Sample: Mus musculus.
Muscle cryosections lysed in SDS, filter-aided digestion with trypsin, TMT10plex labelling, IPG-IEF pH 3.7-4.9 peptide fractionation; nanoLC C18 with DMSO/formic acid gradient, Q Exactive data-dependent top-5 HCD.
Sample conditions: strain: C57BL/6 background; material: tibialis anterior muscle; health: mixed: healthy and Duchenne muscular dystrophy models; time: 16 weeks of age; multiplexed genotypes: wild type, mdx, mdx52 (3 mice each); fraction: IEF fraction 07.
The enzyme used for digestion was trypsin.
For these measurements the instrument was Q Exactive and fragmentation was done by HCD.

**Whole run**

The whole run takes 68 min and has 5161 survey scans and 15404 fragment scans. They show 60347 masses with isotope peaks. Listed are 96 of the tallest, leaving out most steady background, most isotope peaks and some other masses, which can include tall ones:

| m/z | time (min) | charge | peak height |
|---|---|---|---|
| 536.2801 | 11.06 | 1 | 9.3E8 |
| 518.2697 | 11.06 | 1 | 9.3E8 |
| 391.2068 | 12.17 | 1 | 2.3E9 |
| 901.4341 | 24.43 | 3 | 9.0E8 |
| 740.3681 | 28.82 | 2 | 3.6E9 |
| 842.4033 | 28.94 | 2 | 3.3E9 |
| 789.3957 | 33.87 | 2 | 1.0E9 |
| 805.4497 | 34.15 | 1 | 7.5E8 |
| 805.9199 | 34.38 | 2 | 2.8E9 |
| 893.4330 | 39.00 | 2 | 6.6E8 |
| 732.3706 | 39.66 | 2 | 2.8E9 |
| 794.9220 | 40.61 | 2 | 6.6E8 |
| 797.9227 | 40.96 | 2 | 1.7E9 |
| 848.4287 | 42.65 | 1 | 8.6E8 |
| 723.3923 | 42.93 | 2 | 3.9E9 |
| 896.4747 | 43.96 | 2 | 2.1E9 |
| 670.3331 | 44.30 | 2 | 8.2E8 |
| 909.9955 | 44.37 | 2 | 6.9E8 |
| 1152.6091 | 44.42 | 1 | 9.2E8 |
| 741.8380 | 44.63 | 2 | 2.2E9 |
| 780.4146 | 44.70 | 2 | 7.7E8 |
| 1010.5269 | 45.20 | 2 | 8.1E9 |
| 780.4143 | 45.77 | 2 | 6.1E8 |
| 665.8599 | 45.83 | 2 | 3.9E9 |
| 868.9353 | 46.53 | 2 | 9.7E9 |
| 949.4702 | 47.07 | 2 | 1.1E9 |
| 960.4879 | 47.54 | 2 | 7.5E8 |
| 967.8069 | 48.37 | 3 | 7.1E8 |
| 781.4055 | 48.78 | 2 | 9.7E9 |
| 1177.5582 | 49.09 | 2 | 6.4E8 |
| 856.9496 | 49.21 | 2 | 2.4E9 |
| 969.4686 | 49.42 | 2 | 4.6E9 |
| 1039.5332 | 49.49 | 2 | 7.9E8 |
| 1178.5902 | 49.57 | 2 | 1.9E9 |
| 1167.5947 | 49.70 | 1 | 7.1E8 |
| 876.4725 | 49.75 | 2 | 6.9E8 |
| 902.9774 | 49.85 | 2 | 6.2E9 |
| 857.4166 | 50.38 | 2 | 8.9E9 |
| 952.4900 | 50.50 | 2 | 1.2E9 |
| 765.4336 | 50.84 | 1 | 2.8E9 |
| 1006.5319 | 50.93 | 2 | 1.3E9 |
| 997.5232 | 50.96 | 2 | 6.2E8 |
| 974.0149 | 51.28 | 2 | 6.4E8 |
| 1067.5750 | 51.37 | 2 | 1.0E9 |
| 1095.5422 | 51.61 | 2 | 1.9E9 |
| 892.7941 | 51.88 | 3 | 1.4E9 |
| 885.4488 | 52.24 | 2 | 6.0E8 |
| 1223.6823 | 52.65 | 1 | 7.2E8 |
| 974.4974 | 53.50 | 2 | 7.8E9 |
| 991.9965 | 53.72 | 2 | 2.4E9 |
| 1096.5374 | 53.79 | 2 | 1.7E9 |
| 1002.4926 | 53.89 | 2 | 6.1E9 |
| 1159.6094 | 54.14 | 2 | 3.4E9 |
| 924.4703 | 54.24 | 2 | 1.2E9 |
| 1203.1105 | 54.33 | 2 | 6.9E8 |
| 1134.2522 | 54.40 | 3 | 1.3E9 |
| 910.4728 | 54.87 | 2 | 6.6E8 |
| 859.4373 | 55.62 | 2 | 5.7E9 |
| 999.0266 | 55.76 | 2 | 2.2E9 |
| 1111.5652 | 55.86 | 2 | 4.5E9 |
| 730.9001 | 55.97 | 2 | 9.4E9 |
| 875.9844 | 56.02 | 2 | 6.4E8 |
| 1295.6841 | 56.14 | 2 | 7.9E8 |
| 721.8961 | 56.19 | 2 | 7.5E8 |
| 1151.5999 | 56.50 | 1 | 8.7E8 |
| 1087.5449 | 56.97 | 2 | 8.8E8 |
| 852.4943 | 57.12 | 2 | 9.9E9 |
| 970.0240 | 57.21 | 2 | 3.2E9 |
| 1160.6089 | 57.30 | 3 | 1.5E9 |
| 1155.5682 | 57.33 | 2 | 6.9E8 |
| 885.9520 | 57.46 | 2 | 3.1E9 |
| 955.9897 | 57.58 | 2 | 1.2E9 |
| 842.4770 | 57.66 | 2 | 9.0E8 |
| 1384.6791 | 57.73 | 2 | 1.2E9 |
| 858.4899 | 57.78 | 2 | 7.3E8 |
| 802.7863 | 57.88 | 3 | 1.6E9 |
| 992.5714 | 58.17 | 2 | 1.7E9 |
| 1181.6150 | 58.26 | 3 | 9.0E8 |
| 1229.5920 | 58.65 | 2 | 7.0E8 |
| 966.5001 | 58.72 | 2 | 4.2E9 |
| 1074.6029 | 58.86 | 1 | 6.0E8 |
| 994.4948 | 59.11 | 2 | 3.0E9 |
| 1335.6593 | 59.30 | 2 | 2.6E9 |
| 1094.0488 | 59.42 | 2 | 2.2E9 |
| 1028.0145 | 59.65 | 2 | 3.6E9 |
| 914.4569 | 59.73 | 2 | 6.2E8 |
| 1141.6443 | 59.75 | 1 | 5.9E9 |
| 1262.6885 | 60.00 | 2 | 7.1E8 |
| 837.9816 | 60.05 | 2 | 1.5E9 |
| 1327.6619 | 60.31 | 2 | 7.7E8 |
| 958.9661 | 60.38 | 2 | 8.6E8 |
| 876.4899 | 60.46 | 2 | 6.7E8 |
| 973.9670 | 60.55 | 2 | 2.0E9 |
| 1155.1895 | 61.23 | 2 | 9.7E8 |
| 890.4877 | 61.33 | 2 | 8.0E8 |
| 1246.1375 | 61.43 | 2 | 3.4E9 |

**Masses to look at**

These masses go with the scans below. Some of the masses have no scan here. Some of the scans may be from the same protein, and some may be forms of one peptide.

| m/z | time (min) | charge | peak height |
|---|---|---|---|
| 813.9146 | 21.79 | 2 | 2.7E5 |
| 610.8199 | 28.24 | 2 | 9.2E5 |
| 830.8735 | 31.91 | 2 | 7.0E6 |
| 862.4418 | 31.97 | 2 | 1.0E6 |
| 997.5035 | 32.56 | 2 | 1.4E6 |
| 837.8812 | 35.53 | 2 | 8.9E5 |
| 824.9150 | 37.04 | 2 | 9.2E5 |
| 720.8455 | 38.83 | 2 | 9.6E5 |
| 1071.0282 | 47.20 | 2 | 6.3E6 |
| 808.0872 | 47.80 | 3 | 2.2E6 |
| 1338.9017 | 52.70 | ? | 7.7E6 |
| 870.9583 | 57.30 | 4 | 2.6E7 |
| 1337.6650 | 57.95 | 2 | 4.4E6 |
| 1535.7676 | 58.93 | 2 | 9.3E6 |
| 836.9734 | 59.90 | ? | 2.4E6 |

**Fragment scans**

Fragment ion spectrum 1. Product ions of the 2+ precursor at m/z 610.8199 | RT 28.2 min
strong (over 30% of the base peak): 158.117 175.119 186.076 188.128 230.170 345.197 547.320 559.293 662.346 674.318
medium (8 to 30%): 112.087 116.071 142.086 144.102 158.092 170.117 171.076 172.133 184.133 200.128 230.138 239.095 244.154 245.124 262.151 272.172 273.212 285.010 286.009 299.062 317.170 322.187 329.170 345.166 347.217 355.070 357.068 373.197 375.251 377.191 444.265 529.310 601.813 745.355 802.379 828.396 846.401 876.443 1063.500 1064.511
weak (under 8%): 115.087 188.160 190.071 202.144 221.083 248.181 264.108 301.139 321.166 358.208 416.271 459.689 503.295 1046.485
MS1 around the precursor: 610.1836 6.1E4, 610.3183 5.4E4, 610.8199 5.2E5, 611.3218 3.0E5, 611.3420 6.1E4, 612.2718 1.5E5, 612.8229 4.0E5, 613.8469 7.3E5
Peptide call: [+229.1629]-DVDDATLSR
Est. probability: 0.99
Source protein: Peripherin (Prph, P15331)
Peak assignments: y1 +R 175.119; y2 +S 262.151; y5 +ATL 547.320; y6 +D 662.346; y8 +VD 876.443; b1 +[+229.1629]-D 345.197; b2 +V 444.265; b3 +D 559.293; b4 +D 674.318; b5 +A 745.355; b6 +T 846.401; y1-NH3 158.092; y2-NH3 245.124; y3-NH3 358.208; y5-H2O 529.310; b6-H2O 828.396; a2 416.271; prec-H2O(2+) 601.813; imm(R-NH3) 112.087; intact tag 230.170

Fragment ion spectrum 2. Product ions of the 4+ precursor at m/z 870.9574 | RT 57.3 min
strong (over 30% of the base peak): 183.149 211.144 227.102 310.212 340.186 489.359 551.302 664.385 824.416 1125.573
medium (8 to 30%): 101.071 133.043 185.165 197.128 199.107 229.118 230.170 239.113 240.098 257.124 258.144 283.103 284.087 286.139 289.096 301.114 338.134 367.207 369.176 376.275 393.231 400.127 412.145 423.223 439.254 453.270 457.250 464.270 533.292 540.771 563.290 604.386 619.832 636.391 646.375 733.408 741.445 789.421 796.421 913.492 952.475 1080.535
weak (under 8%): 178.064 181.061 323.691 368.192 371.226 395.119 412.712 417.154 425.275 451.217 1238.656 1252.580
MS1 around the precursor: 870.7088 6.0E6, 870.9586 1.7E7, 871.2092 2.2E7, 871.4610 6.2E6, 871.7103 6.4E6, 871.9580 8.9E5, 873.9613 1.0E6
Peptide call: [+229.1629]-YASIC[+57.0215]QQN[+0.9840]GIVPIVEPEILPDGDHDLK[+229.1629] at M+1
Est. probability: 0.90
Source protein: Fructose-bisphosphate aldolase A (Aldoa, P05064) (or a close relative)
Peak assignments: y1 +K[+229.1629] 376.275; y2 +L 489.359; y3 +D 604.386; y4 +H 741.445; y4(2+) 371.226; y6 +GD 913.492; y6(2+) 457.250; y8 +PD 1125.573; y8(2+) 563.290; y9 +L 1238.656; y9(2+) 619.832; y12(2+) +PEI 789.421; b1 +[+229.1629]-Y 393.231; b2 +A 464.270; b3 +S 551.302; b4 +I 664.385; b5 +C[+57.0215] 824.416; b6 +Q 952.475; b7 +Q 1080.535; b9 +N[+0.9840]G 1252.580; b3-H2O 533.292; b4-H2O 646.375; a4 636.391; a5 796.421; int(PI-CO) 183.149; int(VP) 197.128; int(EP-CO) 199.107; int(PI) 211.144; int(EP) 227.102; int(VE) 229.118; int(QQ) 257.124; int(N[+0.9840]GI) 286.139; int(C[+57.0215]Q) 289.096; int(QN[+0.9840]G) 301.114; int(IVP) 310.212; int(PEI) 340.186; int(C[+57.0215]QQ) 417.154; int(PIVE) 439.254; int(PEIL) 453.270; imm(Q) 101.071; imm(C(cam)) 133.043; intact tag 230.170

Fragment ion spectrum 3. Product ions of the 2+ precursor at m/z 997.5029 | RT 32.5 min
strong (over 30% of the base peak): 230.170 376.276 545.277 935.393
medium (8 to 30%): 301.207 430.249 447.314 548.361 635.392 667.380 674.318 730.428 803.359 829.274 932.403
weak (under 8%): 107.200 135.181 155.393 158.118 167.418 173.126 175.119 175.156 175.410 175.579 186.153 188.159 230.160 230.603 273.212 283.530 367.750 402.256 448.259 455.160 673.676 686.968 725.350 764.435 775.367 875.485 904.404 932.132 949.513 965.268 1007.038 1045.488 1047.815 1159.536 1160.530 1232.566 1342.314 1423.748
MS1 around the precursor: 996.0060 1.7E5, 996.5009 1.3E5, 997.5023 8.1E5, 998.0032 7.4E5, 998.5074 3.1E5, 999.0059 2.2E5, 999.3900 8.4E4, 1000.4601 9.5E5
Peptide call: [+229.1629]-AEDEEEINAESTAK[+229.1629]
Est. probability: 0.75
Peak assignments: y1 +K[+229.1629] 376.276; y2 +A 447.314; y3 +T 548.361; y4 +S 635.392; y5 +E 764.435; y7 +NA 949.513; b1 +[+229.1629]-A 301.207; b2 +E 430.249; b3 +D 545.277; b4 +E 674.318; b5 +E 803.359; b6 +E 932.403; b7 +I 1045.488; b8 +N 1159.536; a1 273.212; a2 402.256; a5 775.367; a6 904.404; intact tag 230.170; b8 13C 1160.530

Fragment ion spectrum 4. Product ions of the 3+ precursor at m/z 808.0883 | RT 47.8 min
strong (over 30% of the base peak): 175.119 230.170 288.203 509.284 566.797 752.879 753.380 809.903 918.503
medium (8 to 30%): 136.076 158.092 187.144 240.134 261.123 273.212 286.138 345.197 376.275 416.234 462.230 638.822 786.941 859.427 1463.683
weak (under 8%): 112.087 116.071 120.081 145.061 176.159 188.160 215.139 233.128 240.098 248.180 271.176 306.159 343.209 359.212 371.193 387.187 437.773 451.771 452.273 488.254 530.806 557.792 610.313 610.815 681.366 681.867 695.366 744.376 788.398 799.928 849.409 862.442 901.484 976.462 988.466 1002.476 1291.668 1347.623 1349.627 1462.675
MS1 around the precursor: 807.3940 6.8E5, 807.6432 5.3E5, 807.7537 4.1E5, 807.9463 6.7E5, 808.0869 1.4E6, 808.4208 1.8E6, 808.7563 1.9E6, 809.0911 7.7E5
Peptide call: [+229.1629]-DAK[+229.1629]EDDSGLDPYIQELR
Est. probability: 0.99
Source protein: Uroporphyrinogen-III synthase (Uros, P51163)
Peak assignments: y1 +R 175.119; y2 +L 288.203; y7 918.503; b1 +[+229.1629]-D 345.197; b2 +A 416.234; b4(2+) +K[+229.1629]E 451.771; b5(2+) +D 509.284; b6(2+) +D 566.797; b7(2+) +S 610.313; b8(2+) +G 638.822; b9(2+) +L 695.366; b10(2+) +D 752.879; y1-NH3 158.092; y2-NH3 271.176; y7-NH3 901.484; b6-H2O(2+) 557.792; int(SG) 145.061; int(PY-CO) 233.128; int(PY) 261.123; int(GLD) 286.138; int(IQE) 371.193; imm(R-NH3) 112.087; imm(Y) 136.076; intact tag 230.170; b7(2+) 13C 610.815; b10(2+) 13C 753.380

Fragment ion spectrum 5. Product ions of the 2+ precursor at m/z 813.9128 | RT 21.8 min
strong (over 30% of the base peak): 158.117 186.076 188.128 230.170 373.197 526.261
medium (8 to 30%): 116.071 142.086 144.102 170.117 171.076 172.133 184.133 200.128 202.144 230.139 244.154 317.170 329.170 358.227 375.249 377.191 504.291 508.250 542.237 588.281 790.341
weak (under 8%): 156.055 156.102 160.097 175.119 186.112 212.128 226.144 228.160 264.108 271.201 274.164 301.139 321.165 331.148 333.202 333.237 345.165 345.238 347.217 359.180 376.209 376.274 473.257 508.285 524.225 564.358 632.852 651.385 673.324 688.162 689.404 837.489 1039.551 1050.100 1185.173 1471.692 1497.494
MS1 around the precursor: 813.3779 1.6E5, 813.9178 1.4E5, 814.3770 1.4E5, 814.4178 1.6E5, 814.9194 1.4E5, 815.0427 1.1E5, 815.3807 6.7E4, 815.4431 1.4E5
Peptide call: [+229.1629]-QDDSDSVSSTK[+229.1629]
Est. probability: 0.90
Source protein: UPF0489 protein C5orf22 homolog (Q8BGC1)
Peak assignments: y1 +K[+229.1629] 376.274; y3 +ST 564.358; y4 +S 651.385; y6 +SV 837.489; y8 +SD 1039.551; b1 +[+229.1629]-Q 358.227; b2 +D 473.257; b3 +D 588.281; b5 +SD 790.341; intact tag 230.170

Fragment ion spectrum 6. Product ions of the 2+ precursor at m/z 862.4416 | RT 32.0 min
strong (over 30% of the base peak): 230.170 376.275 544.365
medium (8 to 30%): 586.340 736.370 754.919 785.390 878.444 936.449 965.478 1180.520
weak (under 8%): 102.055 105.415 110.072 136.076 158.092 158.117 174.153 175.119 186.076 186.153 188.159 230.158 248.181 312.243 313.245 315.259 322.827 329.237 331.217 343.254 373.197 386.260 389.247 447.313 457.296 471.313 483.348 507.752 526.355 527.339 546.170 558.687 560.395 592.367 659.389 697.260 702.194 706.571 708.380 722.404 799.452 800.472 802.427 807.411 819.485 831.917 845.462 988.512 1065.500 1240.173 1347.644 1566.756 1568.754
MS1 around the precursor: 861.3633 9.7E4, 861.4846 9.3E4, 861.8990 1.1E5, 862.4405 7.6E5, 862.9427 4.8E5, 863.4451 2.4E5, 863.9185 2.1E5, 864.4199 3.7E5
Peptide call: [+229.1629]-DYK[+100.0160]AEEDPAK[+229.1629]
Est. probability: 0.90
Source protein: Phosphatidylinositol transfer protein alpha isoform (Pitpna, P53810)
Peak assignments: y1 +K[+229.1629] 376.275; y2 +A 447.313; y3 +P 544.365; y4 +D 659.389; y7 +AEE 988.512; b3 +[+229.1629]-DYK[+100.0160] 736.370; b4 +A 807.411; b5 +E 936.449; b6 +E 1065.500; b7 +D 1180.520; y3-H2O 526.355; y3-NH3 527.339; a3 708.380; imm(E) 102.055; imm(Y) 136.076; intact tag 230.170

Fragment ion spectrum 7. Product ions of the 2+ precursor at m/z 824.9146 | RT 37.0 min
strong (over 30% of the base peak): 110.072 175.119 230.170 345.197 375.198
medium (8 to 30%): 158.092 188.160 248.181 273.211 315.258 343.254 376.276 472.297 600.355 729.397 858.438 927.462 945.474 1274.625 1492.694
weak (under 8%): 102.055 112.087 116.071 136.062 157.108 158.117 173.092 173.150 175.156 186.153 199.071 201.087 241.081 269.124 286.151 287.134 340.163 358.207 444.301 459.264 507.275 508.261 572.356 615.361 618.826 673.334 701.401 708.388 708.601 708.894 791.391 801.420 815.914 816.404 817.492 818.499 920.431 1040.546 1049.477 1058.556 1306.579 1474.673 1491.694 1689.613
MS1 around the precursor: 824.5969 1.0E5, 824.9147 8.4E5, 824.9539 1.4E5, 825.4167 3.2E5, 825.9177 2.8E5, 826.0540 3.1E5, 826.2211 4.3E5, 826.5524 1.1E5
Peptide call: [+229.1629]-LEQEESLTDAER
Est. probability: 0.99
Source protein: Tight junction-associated protein 1 (Tjap1, Q9DCD5)
Peak assignments: y1 +R 175.119; y3 +AE 375.198; y7 791.391; y8 +E 920.431; y9 +E 1049.477; y11 +EQ 1306.579; b1 +[+229.1629]-L 343.254; b2 +E 472.297; b3 +Q 600.355; b4 +E 729.397; b5 +E 858.438; b6 +S 945.474; b7 +L 1058.556; b9 +TD 1274.625; y1-H2O 157.108; y1-NH3 158.092; y2-H2O 286.151; y2-NH3 287.134; b6-H2O 927.462; b7-H2O 1040.546; a1 315.258; a2 444.301; a3 572.356; a4 701.401; prec-H2O(2+) 815.914; prec-NH3(2+) 816.404; int(AE-CO) 173.092; int(AE) 201.087; imm(E) 102.055; imm(R-NH3) 112.087; intact tag 230.170

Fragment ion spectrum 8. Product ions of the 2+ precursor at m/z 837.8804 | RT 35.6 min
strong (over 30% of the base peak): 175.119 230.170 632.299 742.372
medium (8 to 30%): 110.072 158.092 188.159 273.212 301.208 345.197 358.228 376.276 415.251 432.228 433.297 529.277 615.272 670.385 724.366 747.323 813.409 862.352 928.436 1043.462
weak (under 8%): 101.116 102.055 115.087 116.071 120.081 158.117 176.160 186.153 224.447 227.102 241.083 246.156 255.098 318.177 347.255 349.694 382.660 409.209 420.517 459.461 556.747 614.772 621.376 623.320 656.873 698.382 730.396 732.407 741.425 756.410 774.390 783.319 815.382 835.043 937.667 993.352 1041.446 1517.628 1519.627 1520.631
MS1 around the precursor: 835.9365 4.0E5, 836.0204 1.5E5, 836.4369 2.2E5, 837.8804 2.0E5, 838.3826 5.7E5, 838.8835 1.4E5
Peptide call: [+229.1629]-AGGPWDDDNAEE[+14.0157]R
Est. probability: 0.85
Source protein: Microtubule-associated protein (Map4, A0A0G2JFH2)
Peak assignments: y1 +R 175.119; y2 +E[+14.0157] 318.177; y5 +NAE 632.299; y6 +D 747.323; y7 +D 862.352; b1 +[+229.1629]-A 301.208; b2 +G 358.228; b3 +G 415.251; b5 +PW 698.382; b6 +D 813.409; b7 +D 928.436; b8 +D 1043.462; y1-NH3 158.092; y5-NH3 615.272; a1 273.212; a5 670.385; imm(E) 102.055; intact tag 230.170

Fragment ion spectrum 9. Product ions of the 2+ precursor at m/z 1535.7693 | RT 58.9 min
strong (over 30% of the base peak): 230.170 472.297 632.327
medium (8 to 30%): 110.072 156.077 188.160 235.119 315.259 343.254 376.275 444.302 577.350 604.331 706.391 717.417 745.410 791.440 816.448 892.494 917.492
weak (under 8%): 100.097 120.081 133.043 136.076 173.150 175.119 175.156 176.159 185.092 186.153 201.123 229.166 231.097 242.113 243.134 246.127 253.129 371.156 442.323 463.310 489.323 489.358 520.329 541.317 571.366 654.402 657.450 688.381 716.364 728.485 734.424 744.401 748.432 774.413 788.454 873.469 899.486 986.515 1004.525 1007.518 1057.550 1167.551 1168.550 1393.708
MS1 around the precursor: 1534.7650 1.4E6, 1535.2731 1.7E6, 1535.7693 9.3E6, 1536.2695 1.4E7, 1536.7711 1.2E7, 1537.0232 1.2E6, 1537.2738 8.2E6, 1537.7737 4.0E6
Peptide call: [+229.1629]-LEC[+57.0215]IATSATGLESDILC[+57.0215]DSVEGGSK[+229.1629]
Est. probability: 0.99
Source protein: Microtubule-associated protein (Map4, A0A0G2JFH2)
Peak assignments: y1 +K[+229.1629] 376.275; y2 +S 463.310; y3 +G 520.329; y4 +G 577.350; y5 +E 706.391; y7 +SV 892.494; y8 +D 1007.518; y9 +C[+57.0215] 1167.551; y11 +IL 1393.708; b1 +[+229.1629]-L 343.254; b2 +E 472.297; b3 +C[+57.0215] 632.327; b4 +I 745.410; b5 +A 816.448; b6 +T 917.492; b7 +S 1004.525; y5-H2O 688.381; b6-H2O 899.486; b7-H2O 986.515; b8-H2O 1057.550; a1 315.259; a2 444.302; a3 604.331; a4 717.417; a5 788.454; int(LE) 243.134; imm(C(cam)) 133.043; intact tag 230.170

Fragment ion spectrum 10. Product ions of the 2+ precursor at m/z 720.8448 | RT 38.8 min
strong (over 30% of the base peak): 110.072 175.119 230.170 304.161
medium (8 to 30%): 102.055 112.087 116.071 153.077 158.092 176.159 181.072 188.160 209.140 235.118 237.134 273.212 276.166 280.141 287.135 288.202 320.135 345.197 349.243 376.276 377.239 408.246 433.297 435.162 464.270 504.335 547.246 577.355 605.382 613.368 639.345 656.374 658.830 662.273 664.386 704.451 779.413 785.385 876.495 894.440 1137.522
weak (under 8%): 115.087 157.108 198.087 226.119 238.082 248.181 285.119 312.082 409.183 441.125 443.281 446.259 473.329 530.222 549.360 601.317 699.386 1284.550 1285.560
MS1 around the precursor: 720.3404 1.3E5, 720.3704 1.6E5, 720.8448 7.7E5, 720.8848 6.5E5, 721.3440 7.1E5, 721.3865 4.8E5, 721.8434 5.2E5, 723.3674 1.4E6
Peptide call: [+229.1629]-FSLSDDQN[+0.9840]ER
Est. probability: 0.99
Source protein: Microtubule-associated protein (Map4, A0A0G2JFH2)
Peak assignments: y1 +R 175.119; y2 +E 304.161; y4 +QN[+0.9840] 547.246; y5 +D 662.273; b1 +[+229.1629]-F 377.239; b2 +S 464.270; b3 +L 577.355; b4 +S 664.386; b5 +D 779.413; b6 +D 894.440; b8 +QN[+0.9840] 1137.522; y1-H2O 157.108; y1-NH3 158.092; y2-NH3 287.135; y4-NH3 530.222; b2-H2O 446.259; a1 349.243; a3 549.360; imm(E) 102.055; imm(R-NH3) 112.087; intact tag 230.170

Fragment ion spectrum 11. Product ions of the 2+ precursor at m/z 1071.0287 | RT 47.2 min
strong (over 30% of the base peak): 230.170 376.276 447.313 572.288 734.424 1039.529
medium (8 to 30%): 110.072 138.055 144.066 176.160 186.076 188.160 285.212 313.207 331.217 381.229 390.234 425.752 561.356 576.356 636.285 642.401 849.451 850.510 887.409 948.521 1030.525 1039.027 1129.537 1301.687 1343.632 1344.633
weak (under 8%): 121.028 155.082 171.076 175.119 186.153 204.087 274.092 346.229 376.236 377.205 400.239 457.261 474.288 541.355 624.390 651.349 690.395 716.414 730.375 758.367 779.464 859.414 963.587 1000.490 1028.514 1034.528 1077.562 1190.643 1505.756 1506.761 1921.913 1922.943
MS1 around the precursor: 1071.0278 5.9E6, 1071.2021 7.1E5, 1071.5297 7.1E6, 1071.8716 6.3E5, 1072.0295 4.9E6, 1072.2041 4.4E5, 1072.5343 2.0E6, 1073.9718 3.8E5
Peptide call: [+229.1629]-M[+15.9949]SGDWELEVN[+0.9840]GTEAK[+229.1629]
Est. probability: 0.99
Source protein: Complement component 1 Q subcomponent-binding protein, mitochondrial (C1qbp, O35658)
Peak assignments: y1 +K[+229.1629] 376.276; y2 +A 447.313; y3 +E 576.356; y5 +GT 734.424; y6 +N[+0.9840] 849.451; y7 +V 948.521; y8 +E 1077.562; y9 +L 1190.643; y11 +WE 1505.756; b1 +[+229.1629]-M[+15.9949] 377.205; b4 +SGD 636.285; y5-H2O 716.414; y10-H2O 1301.687; b2-CH4SO 400.239; b3-CH4SO 457.261; b4-CH4SO 572.288; b5-CH4SO 758.367; b6-CH4SO 887.409; b7-CH4SO 1000.490; b8-CH4SO 1129.537; b10-CH4SO 1343.632; prec-CH4SO(2+) 1039.027; intact tag 230.170; prec-CH4SO(2+) 13C 1039.529; b10-CH4SO 13C 1344.633; y11 13C 1506.761

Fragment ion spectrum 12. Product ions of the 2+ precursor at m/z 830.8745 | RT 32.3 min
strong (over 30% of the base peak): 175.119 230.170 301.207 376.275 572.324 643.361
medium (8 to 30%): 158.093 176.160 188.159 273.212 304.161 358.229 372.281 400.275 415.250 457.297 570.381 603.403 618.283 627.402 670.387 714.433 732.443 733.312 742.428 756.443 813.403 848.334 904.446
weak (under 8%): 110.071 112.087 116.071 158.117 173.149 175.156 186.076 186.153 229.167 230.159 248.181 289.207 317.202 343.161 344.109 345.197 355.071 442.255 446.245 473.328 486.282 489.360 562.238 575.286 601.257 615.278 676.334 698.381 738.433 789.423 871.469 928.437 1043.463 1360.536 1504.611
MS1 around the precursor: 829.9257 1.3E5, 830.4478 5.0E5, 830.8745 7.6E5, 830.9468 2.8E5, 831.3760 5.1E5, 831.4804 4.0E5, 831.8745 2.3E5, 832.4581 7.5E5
Against scan 8, the neutral mass is about 14.01 Da lighter. Shared peaks include scan 8's b1, b2, b3, b5, b6, b7, b8 and y1. Moved by the same mass: scan 8's y2 to 304.161, y5 to 618.283, y6 to 733.312, y7 to 848.334.
Peptide call: [+229.1629]-AGGPWDDDNAEER
Est. probability: 0.99
Source protein: Microtubule-associated protein (Map4, A0A0G2JFH2)
Peak assignments: y1 +R 175.119; y2 +E 304.161; y5 +NAE 618.283; y6 +D 733.312; y7 +D 848.334; y12 1360.536; b1 +[+229.1629]-A 301.207; b2 +G 358.229; b3 +G 415.250; b5 +PW 698.381; b6 +D 813.403; b7 +D 928.437; b8 +D 1043.463; y1-NH3 158.093; y5-NH3 601.257; a1 273.212; a5 670.387; imm(R-NH3) 112.087; intact tag 230.170

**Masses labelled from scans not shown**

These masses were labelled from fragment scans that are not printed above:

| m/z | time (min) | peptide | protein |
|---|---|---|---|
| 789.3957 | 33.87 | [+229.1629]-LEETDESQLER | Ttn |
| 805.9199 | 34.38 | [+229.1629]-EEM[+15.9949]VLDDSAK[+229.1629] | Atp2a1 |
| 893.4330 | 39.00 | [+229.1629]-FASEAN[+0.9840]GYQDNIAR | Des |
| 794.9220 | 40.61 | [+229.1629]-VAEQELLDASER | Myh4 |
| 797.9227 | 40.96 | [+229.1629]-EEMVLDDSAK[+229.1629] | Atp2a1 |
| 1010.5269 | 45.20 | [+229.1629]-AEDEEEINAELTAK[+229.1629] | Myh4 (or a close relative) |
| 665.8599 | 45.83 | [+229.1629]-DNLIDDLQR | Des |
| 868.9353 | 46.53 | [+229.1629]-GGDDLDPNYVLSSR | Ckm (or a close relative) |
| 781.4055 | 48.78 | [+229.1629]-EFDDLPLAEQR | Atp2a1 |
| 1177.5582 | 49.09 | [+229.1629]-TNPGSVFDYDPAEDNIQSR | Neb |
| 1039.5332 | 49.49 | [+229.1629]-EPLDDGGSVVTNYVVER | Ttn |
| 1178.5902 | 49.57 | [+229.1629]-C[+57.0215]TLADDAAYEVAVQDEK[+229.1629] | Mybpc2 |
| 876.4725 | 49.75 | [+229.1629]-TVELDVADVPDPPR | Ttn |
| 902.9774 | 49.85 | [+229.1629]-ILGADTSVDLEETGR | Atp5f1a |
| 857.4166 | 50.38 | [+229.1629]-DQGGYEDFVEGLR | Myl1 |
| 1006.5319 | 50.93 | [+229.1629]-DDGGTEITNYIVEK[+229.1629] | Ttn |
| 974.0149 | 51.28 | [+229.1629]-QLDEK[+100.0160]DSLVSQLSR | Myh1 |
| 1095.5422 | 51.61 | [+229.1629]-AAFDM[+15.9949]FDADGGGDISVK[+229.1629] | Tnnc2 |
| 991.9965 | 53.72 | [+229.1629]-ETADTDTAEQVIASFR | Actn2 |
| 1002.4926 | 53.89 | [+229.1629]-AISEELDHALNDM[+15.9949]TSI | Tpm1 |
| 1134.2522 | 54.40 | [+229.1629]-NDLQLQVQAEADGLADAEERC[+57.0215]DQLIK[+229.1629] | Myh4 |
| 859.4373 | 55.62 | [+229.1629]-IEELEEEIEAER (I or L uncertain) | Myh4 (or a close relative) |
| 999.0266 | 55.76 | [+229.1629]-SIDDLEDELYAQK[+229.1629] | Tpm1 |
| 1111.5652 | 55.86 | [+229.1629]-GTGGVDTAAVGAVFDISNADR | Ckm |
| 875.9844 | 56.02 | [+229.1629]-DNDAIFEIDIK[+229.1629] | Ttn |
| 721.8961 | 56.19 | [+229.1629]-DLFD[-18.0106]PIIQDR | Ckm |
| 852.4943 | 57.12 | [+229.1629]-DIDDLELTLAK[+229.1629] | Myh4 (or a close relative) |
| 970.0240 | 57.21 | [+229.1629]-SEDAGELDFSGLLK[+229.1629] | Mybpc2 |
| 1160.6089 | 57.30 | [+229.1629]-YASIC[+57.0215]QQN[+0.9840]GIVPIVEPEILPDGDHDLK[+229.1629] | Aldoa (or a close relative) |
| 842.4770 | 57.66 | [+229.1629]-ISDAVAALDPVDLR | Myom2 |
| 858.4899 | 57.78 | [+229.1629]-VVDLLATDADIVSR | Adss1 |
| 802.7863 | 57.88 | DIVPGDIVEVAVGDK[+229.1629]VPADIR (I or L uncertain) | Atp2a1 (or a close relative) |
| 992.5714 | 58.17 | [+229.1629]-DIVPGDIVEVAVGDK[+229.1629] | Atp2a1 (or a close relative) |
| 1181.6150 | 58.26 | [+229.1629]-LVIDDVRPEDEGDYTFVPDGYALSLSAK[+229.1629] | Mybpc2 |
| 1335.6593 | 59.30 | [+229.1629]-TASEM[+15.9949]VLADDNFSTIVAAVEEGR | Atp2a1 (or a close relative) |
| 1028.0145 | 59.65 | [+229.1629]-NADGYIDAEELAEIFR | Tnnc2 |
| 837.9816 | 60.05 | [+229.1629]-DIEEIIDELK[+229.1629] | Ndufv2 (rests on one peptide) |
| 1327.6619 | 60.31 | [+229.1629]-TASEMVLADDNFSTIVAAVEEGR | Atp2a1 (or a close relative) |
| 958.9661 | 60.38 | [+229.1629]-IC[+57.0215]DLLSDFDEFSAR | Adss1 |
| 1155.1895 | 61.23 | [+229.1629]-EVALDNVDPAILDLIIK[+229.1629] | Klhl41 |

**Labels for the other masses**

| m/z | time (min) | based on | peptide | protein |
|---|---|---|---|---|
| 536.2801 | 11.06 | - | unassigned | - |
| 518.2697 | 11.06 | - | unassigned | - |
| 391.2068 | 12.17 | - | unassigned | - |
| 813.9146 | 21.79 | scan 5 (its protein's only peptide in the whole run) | [+229.1629]-QDDSDSVSSTK[+229.1629] | UPF0489 protein C5orf22 homolog (Q8BGC1) (rests on one peptide) |
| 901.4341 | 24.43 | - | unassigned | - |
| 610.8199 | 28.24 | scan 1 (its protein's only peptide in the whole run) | [+229.1629]-DVDDATLSR | Prph (rests on one peptide) |
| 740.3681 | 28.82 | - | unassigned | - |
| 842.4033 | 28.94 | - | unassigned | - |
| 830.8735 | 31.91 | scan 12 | [+229.1629]-AGGPWDDDNAEER | Map4 |
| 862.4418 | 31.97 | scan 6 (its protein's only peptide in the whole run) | [+229.1629]-DYK[+100.0160]AEEDPAK[+229.1629] | Pitpna (rests on one peptide) |
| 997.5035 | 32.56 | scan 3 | [+229.1629]-AEDEEEINAESTAK[+229.1629] (uncertain) | - |
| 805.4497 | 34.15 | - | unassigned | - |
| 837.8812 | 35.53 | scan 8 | [+229.1629]-AGGPWDDDNAEE[+14.0157]R | Map4 |
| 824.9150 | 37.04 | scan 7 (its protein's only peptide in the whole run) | [+229.1629]-LEQEESLTDAER | Tjap1 (rests on one peptide) |
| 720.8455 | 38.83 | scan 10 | [+229.1629]-FSLSDDQN[+0.9840]ER | Map4 |
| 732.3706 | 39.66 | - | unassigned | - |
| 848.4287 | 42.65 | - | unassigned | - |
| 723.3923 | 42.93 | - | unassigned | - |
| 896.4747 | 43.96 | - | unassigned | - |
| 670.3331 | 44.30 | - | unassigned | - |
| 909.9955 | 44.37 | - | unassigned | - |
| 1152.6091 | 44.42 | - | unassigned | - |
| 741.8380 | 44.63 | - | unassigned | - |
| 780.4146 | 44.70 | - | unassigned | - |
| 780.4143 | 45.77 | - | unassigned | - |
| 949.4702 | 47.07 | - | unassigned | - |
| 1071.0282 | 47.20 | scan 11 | [+229.1629]-M[+15.9949]SGDWELEVN[+0.9840]GTEAK[+229.1629] | C1qbp |
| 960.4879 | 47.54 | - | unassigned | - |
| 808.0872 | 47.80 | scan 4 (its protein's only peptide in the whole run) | [+229.1629]-DAK[+229.1629]EDDSGLDPYIQELR | Uros (rests on one peptide) |
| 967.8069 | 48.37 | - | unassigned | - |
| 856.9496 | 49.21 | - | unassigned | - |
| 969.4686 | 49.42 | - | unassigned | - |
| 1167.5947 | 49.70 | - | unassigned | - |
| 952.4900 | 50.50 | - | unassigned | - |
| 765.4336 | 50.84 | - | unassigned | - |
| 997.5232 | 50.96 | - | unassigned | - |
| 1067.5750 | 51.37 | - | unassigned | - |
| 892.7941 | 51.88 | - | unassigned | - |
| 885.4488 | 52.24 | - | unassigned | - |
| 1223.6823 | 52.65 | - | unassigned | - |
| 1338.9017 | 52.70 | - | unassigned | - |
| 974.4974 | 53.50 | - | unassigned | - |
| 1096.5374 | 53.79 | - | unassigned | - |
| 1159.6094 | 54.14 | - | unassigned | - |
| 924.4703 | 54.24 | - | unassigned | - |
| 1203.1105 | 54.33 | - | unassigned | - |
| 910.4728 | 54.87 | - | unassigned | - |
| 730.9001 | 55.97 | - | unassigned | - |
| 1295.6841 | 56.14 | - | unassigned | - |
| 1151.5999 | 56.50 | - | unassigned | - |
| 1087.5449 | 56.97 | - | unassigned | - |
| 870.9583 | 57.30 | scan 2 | [+229.1629]-YASIC[+57.0215]QQN[+0.9840]GIVPIVEPEILPDGDHDLK[+229.1629] at M+1 | Aldoa (or a close relative) |
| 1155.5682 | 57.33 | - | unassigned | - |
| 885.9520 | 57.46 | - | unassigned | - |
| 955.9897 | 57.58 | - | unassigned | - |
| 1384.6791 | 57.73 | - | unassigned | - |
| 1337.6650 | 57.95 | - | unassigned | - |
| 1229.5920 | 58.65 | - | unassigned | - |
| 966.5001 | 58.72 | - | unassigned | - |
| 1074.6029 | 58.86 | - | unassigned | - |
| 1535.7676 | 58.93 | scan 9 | [+229.1629]-LEC[+57.0215]IATSATGLESDILC[+57.0215]DSVEGGSK[+229.1629] | Map4 |
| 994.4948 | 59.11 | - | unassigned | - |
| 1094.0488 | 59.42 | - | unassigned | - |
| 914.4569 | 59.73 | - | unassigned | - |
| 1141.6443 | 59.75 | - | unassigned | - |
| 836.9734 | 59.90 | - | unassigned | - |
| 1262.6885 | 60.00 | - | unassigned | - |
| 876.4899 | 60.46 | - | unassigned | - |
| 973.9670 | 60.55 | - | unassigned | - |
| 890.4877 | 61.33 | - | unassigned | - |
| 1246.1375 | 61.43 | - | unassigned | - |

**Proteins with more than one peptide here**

- Scans 8, 9, 10 and 12: 3 peptides of Microtubule-associated protein (Map4, A0A0G2JFH2). These scans cover residues 150-162, 950-959 and 997-1021 of its 1441 residues.